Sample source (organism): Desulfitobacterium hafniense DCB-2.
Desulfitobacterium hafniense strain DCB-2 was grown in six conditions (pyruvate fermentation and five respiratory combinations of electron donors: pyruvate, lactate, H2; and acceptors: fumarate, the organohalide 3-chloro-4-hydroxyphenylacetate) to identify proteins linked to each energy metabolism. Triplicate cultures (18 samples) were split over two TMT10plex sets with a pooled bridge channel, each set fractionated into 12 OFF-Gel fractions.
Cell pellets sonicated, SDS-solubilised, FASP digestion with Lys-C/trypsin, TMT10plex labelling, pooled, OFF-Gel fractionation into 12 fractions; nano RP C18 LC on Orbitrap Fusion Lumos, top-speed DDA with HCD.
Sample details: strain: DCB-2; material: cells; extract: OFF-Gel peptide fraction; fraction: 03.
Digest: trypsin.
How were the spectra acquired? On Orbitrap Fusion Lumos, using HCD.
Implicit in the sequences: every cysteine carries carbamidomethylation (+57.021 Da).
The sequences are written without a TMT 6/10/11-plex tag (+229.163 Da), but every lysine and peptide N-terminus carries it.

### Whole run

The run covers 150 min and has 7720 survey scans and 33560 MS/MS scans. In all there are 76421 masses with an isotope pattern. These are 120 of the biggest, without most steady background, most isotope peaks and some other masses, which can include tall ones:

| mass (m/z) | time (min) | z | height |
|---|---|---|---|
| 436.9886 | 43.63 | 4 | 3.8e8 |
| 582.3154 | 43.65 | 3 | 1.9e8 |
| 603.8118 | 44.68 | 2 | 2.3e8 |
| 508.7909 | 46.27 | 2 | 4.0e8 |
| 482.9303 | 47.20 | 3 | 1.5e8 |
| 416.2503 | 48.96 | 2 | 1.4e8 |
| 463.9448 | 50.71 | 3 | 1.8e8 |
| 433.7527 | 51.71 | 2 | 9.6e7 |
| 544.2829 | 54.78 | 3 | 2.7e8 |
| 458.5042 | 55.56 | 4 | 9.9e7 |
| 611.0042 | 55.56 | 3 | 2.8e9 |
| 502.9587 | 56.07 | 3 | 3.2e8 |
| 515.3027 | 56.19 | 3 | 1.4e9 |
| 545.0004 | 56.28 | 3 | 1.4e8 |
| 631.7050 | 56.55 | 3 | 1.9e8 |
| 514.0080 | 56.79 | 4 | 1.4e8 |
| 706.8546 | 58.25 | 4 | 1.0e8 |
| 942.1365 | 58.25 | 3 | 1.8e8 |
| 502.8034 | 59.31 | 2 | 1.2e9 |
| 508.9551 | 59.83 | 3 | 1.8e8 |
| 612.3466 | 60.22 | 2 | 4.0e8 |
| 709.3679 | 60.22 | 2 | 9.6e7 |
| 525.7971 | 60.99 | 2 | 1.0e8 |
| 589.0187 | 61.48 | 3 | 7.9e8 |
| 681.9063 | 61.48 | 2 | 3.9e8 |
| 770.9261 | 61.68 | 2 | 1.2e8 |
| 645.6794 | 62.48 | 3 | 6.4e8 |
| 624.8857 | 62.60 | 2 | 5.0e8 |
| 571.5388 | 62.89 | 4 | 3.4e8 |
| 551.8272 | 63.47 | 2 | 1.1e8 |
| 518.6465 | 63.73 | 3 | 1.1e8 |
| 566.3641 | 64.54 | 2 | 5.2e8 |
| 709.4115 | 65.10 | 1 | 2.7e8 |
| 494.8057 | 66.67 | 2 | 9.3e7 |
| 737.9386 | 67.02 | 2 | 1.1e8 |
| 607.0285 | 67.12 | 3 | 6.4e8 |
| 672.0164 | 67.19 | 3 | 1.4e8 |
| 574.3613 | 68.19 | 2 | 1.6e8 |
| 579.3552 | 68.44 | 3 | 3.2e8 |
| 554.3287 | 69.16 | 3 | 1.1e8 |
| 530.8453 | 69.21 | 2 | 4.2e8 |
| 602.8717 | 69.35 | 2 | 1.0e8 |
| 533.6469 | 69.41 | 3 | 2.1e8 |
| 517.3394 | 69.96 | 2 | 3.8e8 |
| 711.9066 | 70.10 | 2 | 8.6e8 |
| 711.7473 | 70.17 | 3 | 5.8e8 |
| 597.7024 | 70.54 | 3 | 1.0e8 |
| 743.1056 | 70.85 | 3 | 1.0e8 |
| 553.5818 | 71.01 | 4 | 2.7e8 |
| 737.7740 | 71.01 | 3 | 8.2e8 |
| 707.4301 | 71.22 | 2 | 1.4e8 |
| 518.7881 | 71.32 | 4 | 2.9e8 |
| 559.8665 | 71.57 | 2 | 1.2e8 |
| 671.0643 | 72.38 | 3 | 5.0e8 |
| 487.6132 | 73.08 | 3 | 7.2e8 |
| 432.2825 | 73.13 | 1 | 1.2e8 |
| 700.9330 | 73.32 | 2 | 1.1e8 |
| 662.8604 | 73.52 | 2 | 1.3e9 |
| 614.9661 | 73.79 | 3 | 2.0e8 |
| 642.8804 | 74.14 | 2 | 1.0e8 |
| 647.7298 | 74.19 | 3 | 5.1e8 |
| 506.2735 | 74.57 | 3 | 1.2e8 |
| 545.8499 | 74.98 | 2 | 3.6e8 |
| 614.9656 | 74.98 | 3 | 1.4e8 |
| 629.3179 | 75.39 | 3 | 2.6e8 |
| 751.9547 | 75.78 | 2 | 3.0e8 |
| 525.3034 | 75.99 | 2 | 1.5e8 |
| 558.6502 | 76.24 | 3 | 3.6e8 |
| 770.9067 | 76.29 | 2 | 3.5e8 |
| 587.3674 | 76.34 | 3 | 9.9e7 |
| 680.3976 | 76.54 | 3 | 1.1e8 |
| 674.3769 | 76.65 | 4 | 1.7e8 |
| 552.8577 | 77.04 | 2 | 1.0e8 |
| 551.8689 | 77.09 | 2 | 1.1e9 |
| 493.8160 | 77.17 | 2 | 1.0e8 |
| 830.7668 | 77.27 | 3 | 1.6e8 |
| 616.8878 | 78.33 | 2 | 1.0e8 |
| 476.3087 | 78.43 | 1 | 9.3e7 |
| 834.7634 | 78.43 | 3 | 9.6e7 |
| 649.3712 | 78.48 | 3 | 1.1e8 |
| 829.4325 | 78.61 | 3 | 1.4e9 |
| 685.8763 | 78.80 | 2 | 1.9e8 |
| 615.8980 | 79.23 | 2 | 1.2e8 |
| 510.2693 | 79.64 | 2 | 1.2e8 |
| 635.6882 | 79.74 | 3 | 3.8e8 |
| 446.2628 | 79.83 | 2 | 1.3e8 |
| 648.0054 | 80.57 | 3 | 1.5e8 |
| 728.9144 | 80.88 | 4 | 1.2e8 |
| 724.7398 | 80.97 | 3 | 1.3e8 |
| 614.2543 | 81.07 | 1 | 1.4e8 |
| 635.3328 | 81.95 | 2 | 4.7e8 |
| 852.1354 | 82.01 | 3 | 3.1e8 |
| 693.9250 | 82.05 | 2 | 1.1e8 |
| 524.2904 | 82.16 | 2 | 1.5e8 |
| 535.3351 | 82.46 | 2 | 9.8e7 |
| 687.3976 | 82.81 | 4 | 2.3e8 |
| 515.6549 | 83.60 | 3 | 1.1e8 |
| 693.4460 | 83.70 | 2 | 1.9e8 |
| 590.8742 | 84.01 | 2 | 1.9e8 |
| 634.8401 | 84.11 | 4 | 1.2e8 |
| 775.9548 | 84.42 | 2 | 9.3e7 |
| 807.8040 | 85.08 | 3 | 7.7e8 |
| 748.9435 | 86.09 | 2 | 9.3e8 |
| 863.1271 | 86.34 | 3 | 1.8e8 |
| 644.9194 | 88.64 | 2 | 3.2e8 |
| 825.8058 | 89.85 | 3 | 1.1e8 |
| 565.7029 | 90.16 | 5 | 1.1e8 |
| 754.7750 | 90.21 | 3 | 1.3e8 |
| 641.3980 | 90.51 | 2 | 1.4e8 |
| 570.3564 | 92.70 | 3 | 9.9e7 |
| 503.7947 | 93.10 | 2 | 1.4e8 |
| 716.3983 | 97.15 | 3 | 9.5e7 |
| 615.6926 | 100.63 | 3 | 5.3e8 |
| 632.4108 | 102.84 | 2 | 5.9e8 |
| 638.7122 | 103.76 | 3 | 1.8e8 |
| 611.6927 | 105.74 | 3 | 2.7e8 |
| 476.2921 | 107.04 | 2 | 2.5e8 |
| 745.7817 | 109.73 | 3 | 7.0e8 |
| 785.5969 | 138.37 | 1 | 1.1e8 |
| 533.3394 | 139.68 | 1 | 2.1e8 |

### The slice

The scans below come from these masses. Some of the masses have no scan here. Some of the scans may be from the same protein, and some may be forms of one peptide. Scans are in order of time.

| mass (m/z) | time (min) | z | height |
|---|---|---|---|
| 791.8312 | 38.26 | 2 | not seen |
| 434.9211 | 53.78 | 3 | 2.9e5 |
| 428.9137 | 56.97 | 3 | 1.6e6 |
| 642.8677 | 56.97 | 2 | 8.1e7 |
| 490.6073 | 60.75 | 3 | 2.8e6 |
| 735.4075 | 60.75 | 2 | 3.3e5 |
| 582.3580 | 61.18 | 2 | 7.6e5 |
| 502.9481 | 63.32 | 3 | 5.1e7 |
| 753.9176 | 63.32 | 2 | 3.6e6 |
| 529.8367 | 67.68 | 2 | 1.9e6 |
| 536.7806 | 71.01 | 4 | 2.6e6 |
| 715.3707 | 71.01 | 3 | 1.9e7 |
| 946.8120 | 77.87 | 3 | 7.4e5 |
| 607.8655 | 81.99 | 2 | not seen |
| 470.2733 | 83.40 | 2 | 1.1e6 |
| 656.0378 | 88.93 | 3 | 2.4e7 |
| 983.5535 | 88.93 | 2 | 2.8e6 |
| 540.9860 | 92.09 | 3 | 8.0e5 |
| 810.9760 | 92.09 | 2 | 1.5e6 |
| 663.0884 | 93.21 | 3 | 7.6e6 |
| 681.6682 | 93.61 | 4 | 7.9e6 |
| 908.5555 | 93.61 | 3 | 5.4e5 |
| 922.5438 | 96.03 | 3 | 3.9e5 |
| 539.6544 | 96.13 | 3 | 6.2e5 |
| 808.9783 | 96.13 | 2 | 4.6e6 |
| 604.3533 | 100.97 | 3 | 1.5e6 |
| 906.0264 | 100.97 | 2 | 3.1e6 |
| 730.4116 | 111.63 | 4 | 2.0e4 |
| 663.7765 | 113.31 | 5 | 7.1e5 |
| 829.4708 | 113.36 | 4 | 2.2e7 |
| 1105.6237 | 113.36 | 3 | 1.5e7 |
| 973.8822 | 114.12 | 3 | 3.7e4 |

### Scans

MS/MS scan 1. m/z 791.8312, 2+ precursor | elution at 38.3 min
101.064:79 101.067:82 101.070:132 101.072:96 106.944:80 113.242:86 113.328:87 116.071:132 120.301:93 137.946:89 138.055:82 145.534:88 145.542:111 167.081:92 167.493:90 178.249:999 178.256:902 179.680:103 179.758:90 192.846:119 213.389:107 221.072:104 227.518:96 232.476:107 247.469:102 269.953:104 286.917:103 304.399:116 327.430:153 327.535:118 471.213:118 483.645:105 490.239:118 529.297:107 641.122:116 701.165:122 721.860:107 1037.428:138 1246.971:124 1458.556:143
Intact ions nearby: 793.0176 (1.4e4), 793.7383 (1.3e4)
Peptide call: unknown

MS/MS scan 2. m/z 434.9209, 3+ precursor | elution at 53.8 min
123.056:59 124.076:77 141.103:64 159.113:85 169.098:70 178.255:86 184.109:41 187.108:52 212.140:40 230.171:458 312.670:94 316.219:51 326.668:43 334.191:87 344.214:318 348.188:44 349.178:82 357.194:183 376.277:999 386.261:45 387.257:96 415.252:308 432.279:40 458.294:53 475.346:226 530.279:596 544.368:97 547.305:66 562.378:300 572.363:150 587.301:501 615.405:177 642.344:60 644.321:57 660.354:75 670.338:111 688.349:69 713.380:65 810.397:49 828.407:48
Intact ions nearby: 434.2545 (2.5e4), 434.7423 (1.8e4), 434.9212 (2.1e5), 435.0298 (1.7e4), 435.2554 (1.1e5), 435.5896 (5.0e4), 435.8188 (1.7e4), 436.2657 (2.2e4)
Peptide call: NADGTAS[Dehydrated]VK - 0.45; NADGT[Dehydrated]ASVK - 0.25
Positional isomers that this scan does not fully resolve.
Source protein: Putative cell wall binding repeat 2-containing protein (Dhaf_4483, B8FWI6), if the peptide is right
Ions assigned (best match): [(376.277, "y1"), (530.279, "b3"), (587.301, "b4"), (230.171, "intact tag"), (344.214, "b1"), (415.252, "b2"), (475.346, "y2"), (615.405, "y4"), (670.338, "b5-H2O"), (544.368, "y3"), (387.257, "a2"), (660.354, "a5"), (169.098, "internal-S[Dehydrated]V"), (688.349, "b5"), (141.103, "internal-S[Dehydrated]V-CO"), (316.219, "a1"), (810.397, "b7-H2O"), (828.407, "b7")]

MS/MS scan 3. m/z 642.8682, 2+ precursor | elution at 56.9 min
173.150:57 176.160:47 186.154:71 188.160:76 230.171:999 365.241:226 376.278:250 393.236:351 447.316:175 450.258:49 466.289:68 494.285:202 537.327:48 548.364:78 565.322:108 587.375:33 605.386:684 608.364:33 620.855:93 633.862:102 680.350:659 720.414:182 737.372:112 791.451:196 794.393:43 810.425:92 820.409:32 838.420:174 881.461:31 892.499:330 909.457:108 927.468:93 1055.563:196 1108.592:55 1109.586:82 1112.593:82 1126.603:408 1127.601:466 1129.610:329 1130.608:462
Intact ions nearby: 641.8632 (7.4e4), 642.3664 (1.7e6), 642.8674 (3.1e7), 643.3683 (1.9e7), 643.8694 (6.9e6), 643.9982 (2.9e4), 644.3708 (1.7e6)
Peptide call: YTADGTAK - 0.99
Source protein: Putative cell wall binding repeat 2-containing protein (Dhaf_4483, B8FWI6)
Ions assigned: [(230.171, "intact tag"), (605.386, "y4"), (680.350, "b4"), (393.236, "b1"), (892.499, "y7"), (376.278, "y1"), (365.241, "a1"), (494.285, "b2"), (791.451, "y6"), (720.414, "y5"), (447.316, "y2"), (838.420, "b6"), (737.372, "b5"), (909.457, "b7"), (565.322, "b3"), (633.862, "p-H2O²⁺"), (810.425, "a6"), (548.364, "y3"), (466.289, "a2"), (537.327, "a3"), (587.375, "y4-H2O"), (820.409, "b6-H2O"), (881.461, "a7")]

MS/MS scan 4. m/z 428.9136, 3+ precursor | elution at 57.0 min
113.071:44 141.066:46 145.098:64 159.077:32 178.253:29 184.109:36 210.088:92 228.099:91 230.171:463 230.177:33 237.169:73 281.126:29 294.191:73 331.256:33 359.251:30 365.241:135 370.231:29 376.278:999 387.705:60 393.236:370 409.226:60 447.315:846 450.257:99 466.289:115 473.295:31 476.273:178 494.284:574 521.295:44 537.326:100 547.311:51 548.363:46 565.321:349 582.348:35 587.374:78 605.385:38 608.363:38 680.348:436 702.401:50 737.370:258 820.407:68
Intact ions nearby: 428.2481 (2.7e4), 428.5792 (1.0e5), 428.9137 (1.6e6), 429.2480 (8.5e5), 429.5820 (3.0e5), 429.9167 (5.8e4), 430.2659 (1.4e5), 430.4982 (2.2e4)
Same neutral mass as scan 3, in a different charge state and at about the same time. Shared peaks include that scan's b2, b3, b4, b5, y1, y2, y3 and y4.
Peptide call: YTADGTAK - 0.99
Source protein: Putative cell wall binding repeat 2-containing protein (Dhaf_4483, B8FWI6)
Ions assigned: [(376.278, "y1"), (447.315, "y2"), (494.284, "b2"), (230.171, "intact tag"), (680.348, "b4"), (393.236, "b1"), (565.321, "b3"), (737.370, "b5"), (476.273, "b2-H2O"), (365.241, "a1"), (466.289, "a2"), (537.326, "a3"), (587.374, "y4-H2O"), (294.191, "y4-H2O²⁺"), (820.407, "b6-H2O"), (547.311, "b3-H2O"), (702.401, "y5-H2O"), (141.066, "internal-GT-H2O"), (548.363, "y3"), (605.385, "y4"), (159.077, "internal-GT"), (359.251, "y1-NH3")]

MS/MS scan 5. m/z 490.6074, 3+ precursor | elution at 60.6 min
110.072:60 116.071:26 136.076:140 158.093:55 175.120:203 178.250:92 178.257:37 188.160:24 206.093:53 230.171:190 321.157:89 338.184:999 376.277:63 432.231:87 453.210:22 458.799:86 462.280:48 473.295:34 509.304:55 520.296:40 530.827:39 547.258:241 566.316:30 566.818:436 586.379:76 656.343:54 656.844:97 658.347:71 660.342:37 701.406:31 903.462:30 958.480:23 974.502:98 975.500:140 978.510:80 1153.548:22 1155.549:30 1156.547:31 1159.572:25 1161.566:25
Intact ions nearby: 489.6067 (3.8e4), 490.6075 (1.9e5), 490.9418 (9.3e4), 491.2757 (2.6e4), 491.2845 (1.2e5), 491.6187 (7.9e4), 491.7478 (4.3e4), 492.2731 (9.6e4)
Peptide call: SDDIKDYR - 0.99
Source protein: Putative cell wall binding repeat 2-containing protein (Dhaf_4483, B8FWI6)
Ions assigned: [(338.184, "y2"), (566.818, "b6²⁺"), (547.258, "b3"), (175.120, "y1"), (230.171, "intact tag"), (136.076, "imm. Y"), (321.157, "y2-NH3"), (432.231, "b2"), (586.379, "internal-DIK"), (509.304, "b5²⁺"), (158.093, "y1-NH3"), (462.280, "y5²⁺"), (660.342, "b4"), (473.295, "internal-KD"), (701.406, "internal-DDIK"), (453.210, "y3")]

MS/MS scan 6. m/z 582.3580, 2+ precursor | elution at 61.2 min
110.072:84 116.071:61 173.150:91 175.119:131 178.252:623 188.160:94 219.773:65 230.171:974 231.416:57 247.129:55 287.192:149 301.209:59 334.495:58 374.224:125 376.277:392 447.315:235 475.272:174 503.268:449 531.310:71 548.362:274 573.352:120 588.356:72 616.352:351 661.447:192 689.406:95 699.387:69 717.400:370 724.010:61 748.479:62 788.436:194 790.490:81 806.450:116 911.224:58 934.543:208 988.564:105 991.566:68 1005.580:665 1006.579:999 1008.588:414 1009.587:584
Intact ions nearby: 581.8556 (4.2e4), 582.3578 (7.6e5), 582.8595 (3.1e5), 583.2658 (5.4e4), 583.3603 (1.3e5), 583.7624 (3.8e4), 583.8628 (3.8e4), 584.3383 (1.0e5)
Peptide call: GSELTAK - 0.99
Source protein: Extracellular solute-binding protein family 3 (Dhaf_2296, B8FT93)
Ions assigned: [(230.171, "intact tag"), (503.268, "b3"), (376.277, "y1"), (717.400, "b5"), (616.352, "b4"), (548.362, "y3"), (447.315, "y2"), (788.436, "b6"), (661.447, "y4"), (475.272, "a3"), (287.192, "b1"), (374.224, "b2"), (573.352, "p-H2O²⁺"), (689.406, "a5"), (790.490, "y5"), (588.356, "a4"), (699.387, "b5-H2O")]

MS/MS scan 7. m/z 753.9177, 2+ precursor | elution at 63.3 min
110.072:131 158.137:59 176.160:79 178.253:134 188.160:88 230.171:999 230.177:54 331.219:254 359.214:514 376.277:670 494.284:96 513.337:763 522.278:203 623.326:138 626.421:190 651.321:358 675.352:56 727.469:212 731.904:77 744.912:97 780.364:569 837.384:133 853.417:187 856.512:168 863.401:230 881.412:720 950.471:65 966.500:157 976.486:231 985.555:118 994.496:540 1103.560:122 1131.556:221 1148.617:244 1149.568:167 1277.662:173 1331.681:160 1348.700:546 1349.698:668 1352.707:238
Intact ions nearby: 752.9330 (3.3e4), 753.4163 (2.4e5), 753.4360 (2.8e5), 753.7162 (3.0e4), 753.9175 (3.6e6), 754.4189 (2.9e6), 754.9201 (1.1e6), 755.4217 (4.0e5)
Peptide call: EYEETLHK - 0.99
Source protein: Anthranilate synthase (Dhaf_4375, B8FVH8)
Ions assigned: [(230.171, "intact tag"), (513.337, "y2"), (881.412, "b5"), (376.277, "y1"), (780.364, "b4"), (994.496, "b6"), (359.214, "b1"), (651.321, "b3"), (331.219, "a1"), (1148.617, "y7"), (976.486, "b6-H2O"), (863.401, "b5-H2O"), (1131.556, "b7"), (727.469, "y4"), (522.278, "b2"), (626.421, "y3"), (853.417, "a5"), (856.512, "y5"), (966.500, "a6"), (623.326, "a3"), (110.072, "imm. H"), (1103.560, "a7"), (985.555, "y6"), (744.912, "p-H2O²⁺"), (494.284, "a2")]

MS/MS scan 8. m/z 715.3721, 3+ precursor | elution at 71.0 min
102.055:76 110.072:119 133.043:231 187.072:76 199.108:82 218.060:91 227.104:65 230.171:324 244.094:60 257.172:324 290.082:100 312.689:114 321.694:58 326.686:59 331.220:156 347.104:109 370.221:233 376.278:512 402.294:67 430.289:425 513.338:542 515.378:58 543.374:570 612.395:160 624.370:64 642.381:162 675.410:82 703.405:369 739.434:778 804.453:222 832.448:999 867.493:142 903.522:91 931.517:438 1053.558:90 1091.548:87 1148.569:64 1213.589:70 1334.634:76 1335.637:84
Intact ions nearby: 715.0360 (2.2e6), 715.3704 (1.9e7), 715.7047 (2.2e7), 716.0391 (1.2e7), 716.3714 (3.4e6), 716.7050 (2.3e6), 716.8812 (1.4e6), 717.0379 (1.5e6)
Peptide call: TVICEVCGEGAPEHK - 0.99
Source protein: Formylmethanofuran dehydrogenase subunit E region (Dhaf_0346, B8G1P0)
Ions assigned: [(832.448, "b5"), (739.434, "y4"), (543.374, "b3"), (513.338, "y2"), (376.278, "y1"), (931.517, "b6"), (430.289, "b2"), (703.405, "b4"), (230.171, "intact tag"), (257.172, "y2²⁺"), (370.221, "y4²⁺"), (133.043, "imm. C(cam)"), (804.453, "a5"), (642.381, "y3"), (331.220, "b1"), (867.493, "y6"), (110.072, "imm. H"), (312.689, "y3-H2O²⁺"), (347.104, "internal-CGE"), (290.082, "internal-CE"), (903.522, "a6"), (218.060, "internal-CG"), (1053.558, "y8"), (1091.548, "b7"), (1335.637, "b10+i"), (675.410, "a4"), (199.108, "internal-PE-CO"), (187.072, "internal-GE"), (1334.634, "b10"), (102.055, "imm. E"), (1213.589, "y9"), (402.294, "a2"), (227.104, "internal-PE"), (624.370, "y3-H2O"), (1148.569, "b8"), (244.094, "internal-GEG"), (515.378, "a3"), (321.694, "y3²⁺")]

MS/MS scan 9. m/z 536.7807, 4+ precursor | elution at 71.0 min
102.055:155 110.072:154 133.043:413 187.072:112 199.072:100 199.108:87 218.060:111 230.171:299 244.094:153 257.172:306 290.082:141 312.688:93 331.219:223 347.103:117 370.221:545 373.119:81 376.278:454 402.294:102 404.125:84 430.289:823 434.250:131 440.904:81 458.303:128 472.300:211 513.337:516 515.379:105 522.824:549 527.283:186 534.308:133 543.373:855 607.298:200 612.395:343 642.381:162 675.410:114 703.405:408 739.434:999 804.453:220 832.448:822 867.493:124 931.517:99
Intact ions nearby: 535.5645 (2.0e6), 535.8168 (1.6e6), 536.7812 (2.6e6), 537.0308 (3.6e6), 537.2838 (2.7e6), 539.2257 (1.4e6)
The same neutral mass as scan 8, at another charge and at about the same time. Shared peaks include scan 8's b6, y1, y2, y2²⁺, y3, y4, y4²⁺ and y6.
Peptide call: TVICEVCGEGAPEHK - 0.99
Source protein: Formylmethanofuran dehydrogenase subunit E region (Dhaf_0346, B8G1P0)
Ions assigned: [(739.434, "y4"), (543.373, "b3"), (430.289, "b2"), (832.448, "b5"), (370.221, "y4²⁺"), (513.337, "y2"), (376.278, "y1"), (133.043, "imm. C(cam)"), (703.405, "b4"), (257.172, "y2²⁺"), (230.171, "intact tag"), (331.219, "b1"), (804.453, "a5"), (607.298, "y9²⁺"), (527.283, "y8²⁺"), (642.381, "y3"), (102.055, "imm. E"), (110.072, "imm. H"), (244.094, "internal-GEG"), (290.082, "internal-CE"), (434.250, "y6²⁺"), (867.493, "y6"), (347.103, "internal-CGE"), (675.410, "a4"), (187.072, "internal-GE"), (218.060, "internal-CG"), (515.379, "a3"), (402.294, "a2"), (931.517, "b6"), (312.688, "y3-H2O²⁺"), (404.125, "internal-CGEG")]

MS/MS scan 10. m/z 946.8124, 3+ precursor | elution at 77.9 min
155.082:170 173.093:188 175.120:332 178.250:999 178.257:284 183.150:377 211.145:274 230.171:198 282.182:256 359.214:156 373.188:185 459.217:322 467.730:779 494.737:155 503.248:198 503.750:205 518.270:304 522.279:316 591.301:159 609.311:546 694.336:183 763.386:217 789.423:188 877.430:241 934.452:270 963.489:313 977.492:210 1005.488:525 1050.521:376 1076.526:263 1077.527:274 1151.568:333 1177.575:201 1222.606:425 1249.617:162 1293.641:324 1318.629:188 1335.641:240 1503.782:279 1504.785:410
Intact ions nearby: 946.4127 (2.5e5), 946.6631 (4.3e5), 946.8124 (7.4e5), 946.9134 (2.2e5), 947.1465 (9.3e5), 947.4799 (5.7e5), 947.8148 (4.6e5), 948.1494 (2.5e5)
Peptide call: YESPGNGAATASPIAATSSSSALGANTR - 0.50; YESPGNGAATASPIAATSSSSAIGANTR - 0.50
I/L variants: identical fragment masses.
Source protein: Stage 0 sporulation protein A homolog (Dhaf_3481, B8FQ38)
Ions assigned (best match): [(609.311, "b3"), (1005.488, "b8"), (1222.606, "y13"), (1504.785, "y16+i"), (183.150, "internal-PI-CO"), (1050.521, "y11"), (1151.568, "y12"), (175.120, "y1"), (1293.641, "y14"), (522.279, "b2"), (963.489, "y10"), (518.270, "y5"), (1503.782, "y16"), (1077.527, "b9+i"), (211.145, "internal-PI"), (934.452, "b7"), (1076.526, "b9"), (282.182, "internal-PIA"), (877.430, "b6"), (1335.641, "b12"), (763.386, "b5"), (977.492, "a8"), (1177.575, "b10"), (230.171, "intact tag"), (789.423, "y8"), (1318.629, "b12-NH3"), (173.093, "internal-AT"), (373.188, "y3-NH3"), (155.082, "internal-PG"), (591.301, "b3-H2O")]

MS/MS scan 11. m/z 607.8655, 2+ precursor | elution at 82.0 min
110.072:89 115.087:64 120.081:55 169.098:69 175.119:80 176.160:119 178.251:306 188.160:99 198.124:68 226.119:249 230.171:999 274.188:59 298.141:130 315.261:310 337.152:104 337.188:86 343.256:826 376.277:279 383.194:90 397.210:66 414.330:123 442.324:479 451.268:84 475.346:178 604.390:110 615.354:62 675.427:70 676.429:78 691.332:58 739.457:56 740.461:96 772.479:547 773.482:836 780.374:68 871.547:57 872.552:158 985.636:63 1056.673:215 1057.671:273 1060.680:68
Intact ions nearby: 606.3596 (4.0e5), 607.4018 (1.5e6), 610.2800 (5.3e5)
Peptide call: not identified

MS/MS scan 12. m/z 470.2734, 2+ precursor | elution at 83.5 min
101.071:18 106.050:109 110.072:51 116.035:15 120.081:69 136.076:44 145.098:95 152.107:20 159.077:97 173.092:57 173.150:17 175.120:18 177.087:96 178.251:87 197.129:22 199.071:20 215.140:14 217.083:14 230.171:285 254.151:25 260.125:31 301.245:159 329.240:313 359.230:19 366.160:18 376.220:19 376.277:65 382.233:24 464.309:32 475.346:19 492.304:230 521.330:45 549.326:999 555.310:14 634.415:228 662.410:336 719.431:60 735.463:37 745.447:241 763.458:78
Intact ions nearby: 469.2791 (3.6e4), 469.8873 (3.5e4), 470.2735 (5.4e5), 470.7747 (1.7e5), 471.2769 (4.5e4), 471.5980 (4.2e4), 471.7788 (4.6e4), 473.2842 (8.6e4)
Peptide call: VYGLTAS - 0.99
Source protein: Putative cell wall binding repeat 2-containing protein (Dhaf_4483, B8FWI6)
Ions assigned: [(549.326, "b3"), (662.410, "b4"), (329.240, "b1"), (230.171, "intact tag"), (745.447, "b5-H2O"), (492.304, "b2"), (634.415, "a4"), (301.245, "a1"), (106.050, "y1"), (159.077, "y2-H2O"), (177.087, "y2"), (145.098, "internal-TA-CO"), (763.458, "b5"), (173.092, "internal-TA"), (521.330, "a3"), (136.076, "imm. Y"), (735.463, "a5"), (464.309, "a2"), (260.125, "y3-H2O"), (197.129, "internal-LT-H2O"), (215.140, "internal-LT")]

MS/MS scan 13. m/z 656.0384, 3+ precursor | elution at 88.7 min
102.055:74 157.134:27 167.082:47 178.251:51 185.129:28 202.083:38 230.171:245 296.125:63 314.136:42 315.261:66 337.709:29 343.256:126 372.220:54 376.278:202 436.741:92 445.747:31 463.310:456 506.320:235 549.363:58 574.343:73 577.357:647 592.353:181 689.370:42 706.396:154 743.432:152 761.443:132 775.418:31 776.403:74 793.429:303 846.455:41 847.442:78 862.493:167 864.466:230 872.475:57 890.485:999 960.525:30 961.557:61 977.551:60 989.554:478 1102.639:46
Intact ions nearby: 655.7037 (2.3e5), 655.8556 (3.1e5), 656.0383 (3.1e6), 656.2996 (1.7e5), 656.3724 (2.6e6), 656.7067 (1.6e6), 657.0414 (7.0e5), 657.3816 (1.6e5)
Peptide call: LYAPSEVIASNESK - 0.99
Source protein: Putative cell wall binding repeat 2-containing protein (Dhaf_4483, B8FWI6)
Ions assigned: [(890.485, "b6"), (577.357, "b3"), (989.554, "b7"), (463.310, "y2"), (793.429, "y5"), (230.171, "intact tag"), (506.320, "b2"), (864.466, "y6"), (376.278, "y1"), (592.353, "y3"), (862.493, "a6"), (706.396, "y4"), (743.432, "b5-H2O"), (761.443, "b5"), (343.256, "b1"), (847.442, "y6-NH3"), (102.055, "imm. E"), (776.403, "y5-NH3"), (574.343, "y3-H2O"), (315.261, "a1"), (296.125, "internal-PSE-H2O"), (961.557, "a7"), (977.551, "y7"), (549.363, "a3"), (872.475, "b6-H2O"), (1102.639, "b8"), (689.370, "y4-NH3"), (314.136, "internal-PSE"), (846.455, "y6-H2O"), (202.083, "internal-SN"), (775.418, "y5-H2O"), (960.525, "y7-NH3"), (185.129, "internal-IA"), (157.134, "internal-IA-CO")]

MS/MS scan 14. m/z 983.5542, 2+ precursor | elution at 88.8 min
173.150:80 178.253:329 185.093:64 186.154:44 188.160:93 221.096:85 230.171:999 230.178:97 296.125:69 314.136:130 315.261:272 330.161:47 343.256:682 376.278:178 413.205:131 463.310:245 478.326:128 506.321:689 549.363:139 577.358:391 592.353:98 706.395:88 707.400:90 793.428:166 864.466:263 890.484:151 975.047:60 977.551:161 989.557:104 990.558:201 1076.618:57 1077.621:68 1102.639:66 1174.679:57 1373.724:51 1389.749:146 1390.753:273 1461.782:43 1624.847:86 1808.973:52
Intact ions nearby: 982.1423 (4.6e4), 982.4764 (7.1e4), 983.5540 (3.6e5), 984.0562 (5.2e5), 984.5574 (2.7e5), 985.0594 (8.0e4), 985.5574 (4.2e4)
The same neutral mass as scan 13, in a different charge state and at about the same time. Recurring here: that scan's b8, y1, y2, y3, y4, y5, y6 and y7.
Peptide call: LYAPSEVIASNESK - 0.99
Source protein: Putative cell wall binding repeat 2-containing protein (Dhaf_4483, B8FWI6)
Ions assigned: [(230.171, "intact tag"), (506.321, "b2"), (343.256, "b1"), (577.358, "b3"), (315.261, "a1"), (864.466, "y6"), (463.310, "y2"), (376.278, "y1"), (793.428, "y5"), (977.551, "y7"), (890.484, "b6"), (1389.749, "y11"), (549.363, "a3"), (413.205, "internal-PSEV"), (314.136, "internal-PSE"), (478.326, "a2"), (989.557, "b7"), (592.353, "y3"), (706.395, "y4"), (296.125, "internal-PSE-H2O"), (1077.621, "y8+i"), (1102.639, "b8"), (185.093, "internal-PS"), (975.047, "p-NH3²⁺"), (1076.618, "y8")]

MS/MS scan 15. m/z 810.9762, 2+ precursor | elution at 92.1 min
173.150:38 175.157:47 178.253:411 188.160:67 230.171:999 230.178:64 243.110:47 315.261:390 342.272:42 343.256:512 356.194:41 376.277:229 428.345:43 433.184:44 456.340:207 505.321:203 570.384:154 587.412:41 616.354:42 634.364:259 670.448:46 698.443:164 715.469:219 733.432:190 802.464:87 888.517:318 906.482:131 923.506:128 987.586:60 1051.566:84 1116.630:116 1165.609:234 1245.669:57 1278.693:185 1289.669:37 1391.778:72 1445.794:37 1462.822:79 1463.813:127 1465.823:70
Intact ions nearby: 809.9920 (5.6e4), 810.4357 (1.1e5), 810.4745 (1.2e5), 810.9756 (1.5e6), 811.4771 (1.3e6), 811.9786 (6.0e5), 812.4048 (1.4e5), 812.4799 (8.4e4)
Peptide call: IINQW[Trp->Kynurenin]VEEK - 0.90
Source protein: Proteinase inhibitor I4 serpin (Dhaf_0296, B8G0U4)
Ions assigned: [(230.171, "intact tag"), (343.256, "b1"), (315.261, "a1"), (888.517, "b5"), (634.364, "y3"), (1165.609, "y7"), (376.277, "y1"), (456.340, "b2"), (505.321, "y2"), (733.432, "y4"), (1278.693, "y8"), (698.443, "b4"), (570.384, "b3"), (906.482, "y5-NH3"), (923.506, "y5"), (1116.630, "b7"), (802.464, "p-NH3²⁺"), (1051.566, "y6"), (987.586, "b6"), (1245.669, "b8"), (243.110, "internal-NQ"), (670.448, "a4"), (433.184, "internal-NQW[Trp->Kynurenin]"), (428.345, "a2"), (616.354, "y3-H2O"), (356.194, "internal-INQ")]

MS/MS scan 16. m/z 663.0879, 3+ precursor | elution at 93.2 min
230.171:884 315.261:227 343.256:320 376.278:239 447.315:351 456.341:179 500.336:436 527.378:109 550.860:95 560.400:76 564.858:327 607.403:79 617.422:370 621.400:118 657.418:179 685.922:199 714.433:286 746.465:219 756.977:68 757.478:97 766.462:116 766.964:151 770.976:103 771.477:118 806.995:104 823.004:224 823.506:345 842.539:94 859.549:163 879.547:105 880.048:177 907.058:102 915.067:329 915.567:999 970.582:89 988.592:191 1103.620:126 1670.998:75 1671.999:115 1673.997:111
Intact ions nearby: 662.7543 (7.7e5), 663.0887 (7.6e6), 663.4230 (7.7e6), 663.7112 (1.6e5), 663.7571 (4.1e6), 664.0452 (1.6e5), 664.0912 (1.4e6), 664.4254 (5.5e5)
Peptide call: ILAKDELEGIAK - 0.99
Source protein: CheW protein (Dhaf_4120, B8FTN7)
Ions assigned: [(230.171, "intact tag"), (500.336, "b5²⁺"), (617.422, "y4"), (447.315, "y2"), (823.506, "y11²⁺+i"), (564.858, "b6²⁺"), (343.256, "b1"), (714.433, "b9²⁺"), (376.278, "y1"), (315.261, "a1"), (823.004, "y11²⁺"), (746.465, "y5"), (685.922, "b8²⁺"), (988.592, "y7"), (657.418, "p-NH3³⁺"), (456.341, "b2"), (859.549, "y6"), (766.964, "y10²⁺+i"), (1103.620, "y8"), (771.477, "b10²⁺+i"), (621.400, "b7²⁺"), (766.462, "y10²⁺"), (527.378, "b3"), (770.976, "b10²⁺"), (970.582, "y7-H2O"), (560.400, "y3")]

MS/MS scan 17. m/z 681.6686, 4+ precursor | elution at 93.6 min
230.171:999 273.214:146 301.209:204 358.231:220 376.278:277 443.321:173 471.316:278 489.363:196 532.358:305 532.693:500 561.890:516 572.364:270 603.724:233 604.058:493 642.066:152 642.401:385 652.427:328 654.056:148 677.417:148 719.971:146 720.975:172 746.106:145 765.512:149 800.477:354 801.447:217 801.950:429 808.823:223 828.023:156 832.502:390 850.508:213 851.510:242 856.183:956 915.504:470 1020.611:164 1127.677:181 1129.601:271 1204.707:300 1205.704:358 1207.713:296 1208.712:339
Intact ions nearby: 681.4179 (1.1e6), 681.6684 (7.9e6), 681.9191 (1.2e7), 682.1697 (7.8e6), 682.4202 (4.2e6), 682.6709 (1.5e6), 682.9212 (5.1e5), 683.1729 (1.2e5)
Peptide call: AGITIDDVDKDKIYLK - 0.99
Source protein: Putative cell wall binding repeat 2-containing protein (Dhaf_4483, B8FWI6)
Ions assigned: [(230.171, "intact tag"), (561.890, "y5²⁺"), (532.693, "y7³⁺+i"), (604.058, "y9³⁺+i"), (915.504, "b7"), (800.477, "b6"), (652.427, "y3"), (532.358, "y7³⁺"), (471.316, "b3"), (376.278, "y1"), (1129.601, "b9"), (572.364, "b4"), (603.724, "y9³⁺"), (358.231, "b2"), (801.447, "b11²⁺"), (301.209, "b1"), (489.363, "y2"), (443.321, "a3"), (642.066, "y10³⁺"), (765.512, "y4"), (677.417, "p-NH3⁴⁺"), (273.214, "a1")]

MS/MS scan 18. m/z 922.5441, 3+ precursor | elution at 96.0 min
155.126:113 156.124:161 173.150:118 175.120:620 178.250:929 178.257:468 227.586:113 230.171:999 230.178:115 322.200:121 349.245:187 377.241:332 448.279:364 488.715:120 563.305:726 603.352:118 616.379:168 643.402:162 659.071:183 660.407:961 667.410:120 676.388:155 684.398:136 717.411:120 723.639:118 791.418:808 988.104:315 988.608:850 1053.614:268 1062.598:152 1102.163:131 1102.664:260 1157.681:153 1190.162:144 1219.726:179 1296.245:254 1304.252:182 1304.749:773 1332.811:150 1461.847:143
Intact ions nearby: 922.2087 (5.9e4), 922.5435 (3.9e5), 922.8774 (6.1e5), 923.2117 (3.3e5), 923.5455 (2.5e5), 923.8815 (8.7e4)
Peptide call: FADLDGKVEISKDTATLVR - 0.99
Source protein: Putative cell wall binding repeat 2-containing protein (Dhaf_4483, B8FWI6)
Ions assigned: [(230.171, "intact tag"), (660.407, "y6"), (791.418, "b5"), (563.305, "b3"), (175.120, "y1"), (448.279, "b2"), (377.241, "b1"), (988.104, "y14²⁺"), (1053.614, "b13²⁺"), (1102.664, "y16²⁺+i"), (1296.245, "b18²⁺"), (349.245, "a1"), (1219.726, "y9"), (643.402, "internal-LDGK"), (676.388, "b4"), (1332.811, "y10"), (1461.847, "y11"), (1102.163, "y16²⁺"), (717.411, "b9²⁺"), (603.352, "b7²⁺")]

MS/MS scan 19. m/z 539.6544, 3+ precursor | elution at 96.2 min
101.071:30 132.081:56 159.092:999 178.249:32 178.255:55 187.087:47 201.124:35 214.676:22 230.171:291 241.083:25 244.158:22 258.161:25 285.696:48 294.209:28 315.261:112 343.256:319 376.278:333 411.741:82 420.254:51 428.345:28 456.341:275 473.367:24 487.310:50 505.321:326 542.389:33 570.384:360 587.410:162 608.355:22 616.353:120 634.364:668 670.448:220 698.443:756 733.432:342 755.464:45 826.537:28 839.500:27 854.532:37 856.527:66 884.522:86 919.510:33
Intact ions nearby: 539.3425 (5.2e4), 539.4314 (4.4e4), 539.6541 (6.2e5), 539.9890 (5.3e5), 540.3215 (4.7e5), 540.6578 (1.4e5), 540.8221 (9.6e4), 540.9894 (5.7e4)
Compared with scan 15, this peptide measures about 4.00 Da lighter. Shared peaks include that scan's b1, b2, b3, b4, y1, y2, y3 and y4. Moved by the same mass: scan 15's b5 to 884.522, y5 to 919.510.
Peptide call: IINQWVEEK - 0.99
Source protein: Proteinase inhibitor I4 serpin (Dhaf_0296, B8G0U4)
Ions assigned: [(159.092, "imm. W"), (698.443, "b4"), (634.364, "y3"), (570.384, "b3"), (733.432, "y4"), (376.278, "y1"), (505.321, "y2"), (343.256, "b1"), (230.171, "intact tag"), (456.341, "b2"), (670.448, "a4"), (616.353, "y3-H2O"), (315.261, "a1"), (884.522, "b5"), (856.527, "a5"), (487.310, "y2-H2O"), (542.389, "a3"), (919.510, "y5"), (101.071, "imm. Q"), (428.345, "a2"), (244.158, "y2-H2O²⁺")]

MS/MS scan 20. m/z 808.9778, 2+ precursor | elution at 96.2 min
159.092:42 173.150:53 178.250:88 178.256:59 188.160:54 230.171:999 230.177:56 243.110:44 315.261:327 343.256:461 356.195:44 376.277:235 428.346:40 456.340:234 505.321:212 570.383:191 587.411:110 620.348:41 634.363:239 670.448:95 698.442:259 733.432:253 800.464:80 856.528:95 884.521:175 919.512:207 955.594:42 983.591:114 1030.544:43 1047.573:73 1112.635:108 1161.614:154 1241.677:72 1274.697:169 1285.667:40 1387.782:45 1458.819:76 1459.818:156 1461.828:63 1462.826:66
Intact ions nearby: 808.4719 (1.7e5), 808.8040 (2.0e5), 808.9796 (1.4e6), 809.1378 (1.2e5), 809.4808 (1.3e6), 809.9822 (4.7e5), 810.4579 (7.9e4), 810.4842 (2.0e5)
The same neutral mass as scan 19, at another charge and at about the same time. The peaks in common include scan 19's b3, b4, b5, y1, y2, y3, y4 and y5.
Peptide call: IINQWVEEK - 0.99
Source protein: Proteinase inhibitor I4 serpin (Dhaf_0296, B8G0U4)
Ions assigned: [(230.171, "intact tag"), (343.256, "b1"), (315.261, "a1"), (698.442, "b4"), (733.432, "y4"), (634.363, "y3"), (376.277, "y1"), (456.340, "b2"), (505.321, "y2"), (919.512, "y5"), (570.383, "b3"), (884.521, "b5"), (1274.697, "y8"), (1161.614, "y7"), (983.591, "b6"), (1112.635, "b7"), (670.448, "a4"), (856.528, "a5"), (800.464, "p-NH3²⁺"), (1047.573, "y6"), (1241.677, "b8"), (243.110, "internal-NQ"), (356.195, "internal-INQ"), (1030.544, "y6-NH3"), (159.092, "imm. W"), (955.594, "a6"), (428.346, "a2")]

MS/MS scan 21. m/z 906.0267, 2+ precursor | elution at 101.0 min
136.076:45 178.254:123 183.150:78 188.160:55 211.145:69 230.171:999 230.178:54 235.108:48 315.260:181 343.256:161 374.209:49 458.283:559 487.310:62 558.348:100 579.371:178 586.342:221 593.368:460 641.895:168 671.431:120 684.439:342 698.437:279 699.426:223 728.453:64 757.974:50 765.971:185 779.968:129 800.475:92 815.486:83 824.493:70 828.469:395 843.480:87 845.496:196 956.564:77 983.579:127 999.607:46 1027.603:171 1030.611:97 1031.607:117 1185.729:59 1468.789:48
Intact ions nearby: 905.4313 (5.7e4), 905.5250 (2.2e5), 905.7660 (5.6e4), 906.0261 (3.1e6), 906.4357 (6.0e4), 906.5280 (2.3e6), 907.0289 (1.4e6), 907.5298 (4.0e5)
Peptide call: IDQLEKPIYAY - 0.99
Source protein: Putative cell wall binding repeat 2-containing protein (Dhaf_4483, B8FWI6)
Ions assigned: [(230.171, "intact tag"), (458.283, "b2"), (593.368, "b6²⁺"), (828.469, "b5"), (698.437, "b8²⁺"), (699.426, "b4"), (586.342, "b3"), (315.260, "a1"), (641.895, "b7²⁺"), (343.256, "b1"), (779.968, "b9²⁺"), (983.579, "y6"), (671.431, "a4"), (558.348, "a3"), (800.475, "a5"), (815.486, "b10²⁺"), (183.150, "internal-PI-CO"), (211.145, "internal-PI"), (728.453, "internal-QLEK"), (487.310, "internal-EK"), (1185.729, "b6"), (374.209, "internal-PIY"), (235.108, "y2-H2O"), (1468.789, "y10"), (136.076, "imm. Y")]

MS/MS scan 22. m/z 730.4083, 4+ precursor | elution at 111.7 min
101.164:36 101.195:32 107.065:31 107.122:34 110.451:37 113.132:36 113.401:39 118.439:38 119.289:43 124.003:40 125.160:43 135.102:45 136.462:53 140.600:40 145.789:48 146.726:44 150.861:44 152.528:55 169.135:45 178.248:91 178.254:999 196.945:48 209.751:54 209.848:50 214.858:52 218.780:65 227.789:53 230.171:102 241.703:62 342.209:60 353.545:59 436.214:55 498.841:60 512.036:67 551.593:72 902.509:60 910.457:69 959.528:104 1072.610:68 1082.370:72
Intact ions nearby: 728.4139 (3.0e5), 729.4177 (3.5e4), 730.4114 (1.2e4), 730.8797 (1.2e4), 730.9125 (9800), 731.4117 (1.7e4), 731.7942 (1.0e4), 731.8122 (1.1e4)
Peptide call: unidentified

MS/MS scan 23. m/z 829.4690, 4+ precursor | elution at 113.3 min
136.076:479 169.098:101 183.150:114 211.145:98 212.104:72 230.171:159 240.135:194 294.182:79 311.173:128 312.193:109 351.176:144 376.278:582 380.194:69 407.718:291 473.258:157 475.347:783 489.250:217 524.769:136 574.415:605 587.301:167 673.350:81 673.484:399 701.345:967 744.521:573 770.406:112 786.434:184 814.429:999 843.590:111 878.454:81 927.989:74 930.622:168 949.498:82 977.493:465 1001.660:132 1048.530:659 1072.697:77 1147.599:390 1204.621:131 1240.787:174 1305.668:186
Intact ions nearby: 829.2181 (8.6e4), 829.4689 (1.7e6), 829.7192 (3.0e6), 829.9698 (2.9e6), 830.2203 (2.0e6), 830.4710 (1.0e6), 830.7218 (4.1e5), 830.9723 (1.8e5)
Peptide call: GADNNLYAVGTPLTSSVANPAAASVAVVVK - 0.99
Source protein: Putative cell wall binding repeat 2-containing protein (Dhaf_4483, B8FWI6)
Ions assigned: [(814.429, "b6"), (701.345, "b5"), (475.347, "y2"), (1048.530, "b8"), (574.415, "y3"), (376.278, "y1"), (744.521, "y5"), (136.076, "imm. Y"), (977.493, "b7"), (673.484, "y4"), (1147.599, "b9"), (240.135, "internal-PAA"), (1305.668, "b11"), (786.434, "a6"), (1240.787, "y11"), (930.622, "y7"), (587.301, "b4"), (230.171, "intact tag"), (473.258, "b3"), (1001.660, "y8"), (1204.621, "b10"), (311.173, "internal-PAAA"), (183.150, "internal-PL-CO"), (843.590, "y6"), (312.193, "internal-TPL"), (169.098, "internal-PA"), (211.145, "internal-PL"), (949.498, "a7"), (673.350, "a5"), (294.182, "internal-TPL-H2O"), (1072.697, "y9"), (212.104, "internal-NP")]

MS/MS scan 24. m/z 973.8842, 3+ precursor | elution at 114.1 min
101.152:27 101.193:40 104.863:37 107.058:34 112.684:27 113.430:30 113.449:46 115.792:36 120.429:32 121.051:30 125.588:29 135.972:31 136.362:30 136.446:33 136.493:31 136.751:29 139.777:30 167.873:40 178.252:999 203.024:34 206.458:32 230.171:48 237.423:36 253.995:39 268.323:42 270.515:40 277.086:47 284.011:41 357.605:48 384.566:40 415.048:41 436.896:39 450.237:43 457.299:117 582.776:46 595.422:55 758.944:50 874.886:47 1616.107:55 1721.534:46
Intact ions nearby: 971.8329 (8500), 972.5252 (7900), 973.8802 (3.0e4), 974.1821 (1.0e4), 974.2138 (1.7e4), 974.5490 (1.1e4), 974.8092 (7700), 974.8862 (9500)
Peptide call: not identified

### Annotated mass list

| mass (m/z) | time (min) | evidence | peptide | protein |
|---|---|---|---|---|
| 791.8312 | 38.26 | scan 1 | unknown | - |
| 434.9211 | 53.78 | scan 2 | NADGTAS[Dehydrated]VK (only a guess) | Putative cell wall binding repeat 2-containing protein (B8FWI6), if the peptide is right |
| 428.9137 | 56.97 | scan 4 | YTADGTAK | Putative cell wall binding repeat 2-containing protein (B8FWI6) |
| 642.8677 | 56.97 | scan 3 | YTADGTAK | Putative cell wall binding repeat 2-containing protein (B8FWI6) |
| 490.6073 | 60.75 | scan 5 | SDDIKDYR | Putative cell wall binding repeat 2-containing protein (B8FWI6) |
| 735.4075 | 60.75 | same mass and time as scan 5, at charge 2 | SDDIKDYR | Putative cell wall binding repeat 2-containing protein (B8FWI6) |
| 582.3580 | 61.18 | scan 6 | GSELTAK | Extracellular solute-binding protein family 3 (B8FT93) |
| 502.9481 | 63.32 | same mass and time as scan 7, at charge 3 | EYEETLHK | Anthranilate synthase (B8FVH8) |
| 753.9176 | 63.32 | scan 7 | EYEETLHK | Anthranilate synthase (B8FVH8) |
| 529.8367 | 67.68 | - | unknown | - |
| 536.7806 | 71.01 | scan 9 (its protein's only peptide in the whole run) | TVICEVCGEGAPEHK | Formylmethanofuran dehydrogenase subunit E region (B8G1P0) (rests on one peptide) |
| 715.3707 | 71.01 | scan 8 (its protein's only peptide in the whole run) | TVICEVCGEGAPEHK | Formylmethanofuran dehydrogenase subunit E region (B8G1P0) (rests on one peptide) |
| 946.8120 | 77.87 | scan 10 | YESPGNGAATASPIAATSSSSALGANTR (I or L uncertain) | Stage 0 sporulation protein A homolog (B8FQ38) |
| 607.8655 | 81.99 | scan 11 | unknown | - |
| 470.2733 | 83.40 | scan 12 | VYGLTAS | Putative cell wall binding repeat 2-containing protein (B8FWI6) |
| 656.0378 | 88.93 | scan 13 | LYAPSEVIASNESK | Putative cell wall binding repeat 2-containing protein (B8FWI6) |
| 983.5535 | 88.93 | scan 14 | LYAPSEVIASNESK | Putative cell wall binding repeat 2-containing protein (B8FWI6) |
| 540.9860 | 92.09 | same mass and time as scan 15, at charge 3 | IINQW[Trp->Kynurenin]VEEK | Proteinase inhibitor I4 serpin (B8G0U4) |
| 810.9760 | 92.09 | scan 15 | IINQW[Trp->Kynurenin]VEEK | Proteinase inhibitor I4 serpin (B8G0U4) |
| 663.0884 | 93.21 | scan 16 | ILAKDELEGIAK | CheW protein (B8FTN7) |
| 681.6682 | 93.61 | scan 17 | AGITIDDVDKDKIYLK | Putative cell wall binding repeat 2-containing protein (B8FWI6) |
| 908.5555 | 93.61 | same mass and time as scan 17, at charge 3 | AGITIDDVDKDKIYLK | Putative cell wall binding repeat 2-containing protein (B8FWI6) |
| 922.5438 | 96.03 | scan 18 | FADLDGKVEISKDTATLVR | Putative cell wall binding repeat 2-containing protein (B8FWI6) |
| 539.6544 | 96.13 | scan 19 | IINQWVEEK | Proteinase inhibitor I4 serpin (B8G0U4) |
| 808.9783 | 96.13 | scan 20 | IINQWVEEK | Proteinase inhibitor I4 serpin (B8G0U4) |
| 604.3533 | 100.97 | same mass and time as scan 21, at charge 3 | IDQLEKPIYAY | Putative cell wall binding repeat 2-containing protein (B8FWI6) |
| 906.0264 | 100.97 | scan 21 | IDQLEKPIYAY | Putative cell wall binding repeat 2-containing protein (B8FWI6) |
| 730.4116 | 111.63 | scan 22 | unknown | - |
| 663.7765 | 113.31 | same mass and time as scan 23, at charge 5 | GADNNLYAVGTPLTSSVANPAAASVAVVVK | Putative cell wall binding repeat 2-containing protein (B8FWI6) |
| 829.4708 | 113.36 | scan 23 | GADNNLYAVGTPLTSSVANPAAASVAVVVK | Putative cell wall binding repeat 2-containing protein (B8FWI6) |
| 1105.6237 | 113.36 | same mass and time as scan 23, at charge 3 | GADNNLYAVGTPLTSSVANPAAASVAVVVK | Putative cell wall binding repeat 2-containing protein (B8FWI6) |
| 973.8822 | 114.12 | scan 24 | unknown | - |

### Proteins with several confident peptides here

- Scans 3, 4, 5, 12, 13, 14, 17, 18, 21 and 23: 8 peptides of Putative cell wall binding repeat 2-containing protein (Dhaf_4483, B8FWI6). These scans cover residues 631-644, 661-679, 881-899, 922-928, 990-1019, 1023-1038 and 1055-1062 of its 1135 residues. Scan 2 may belong here too.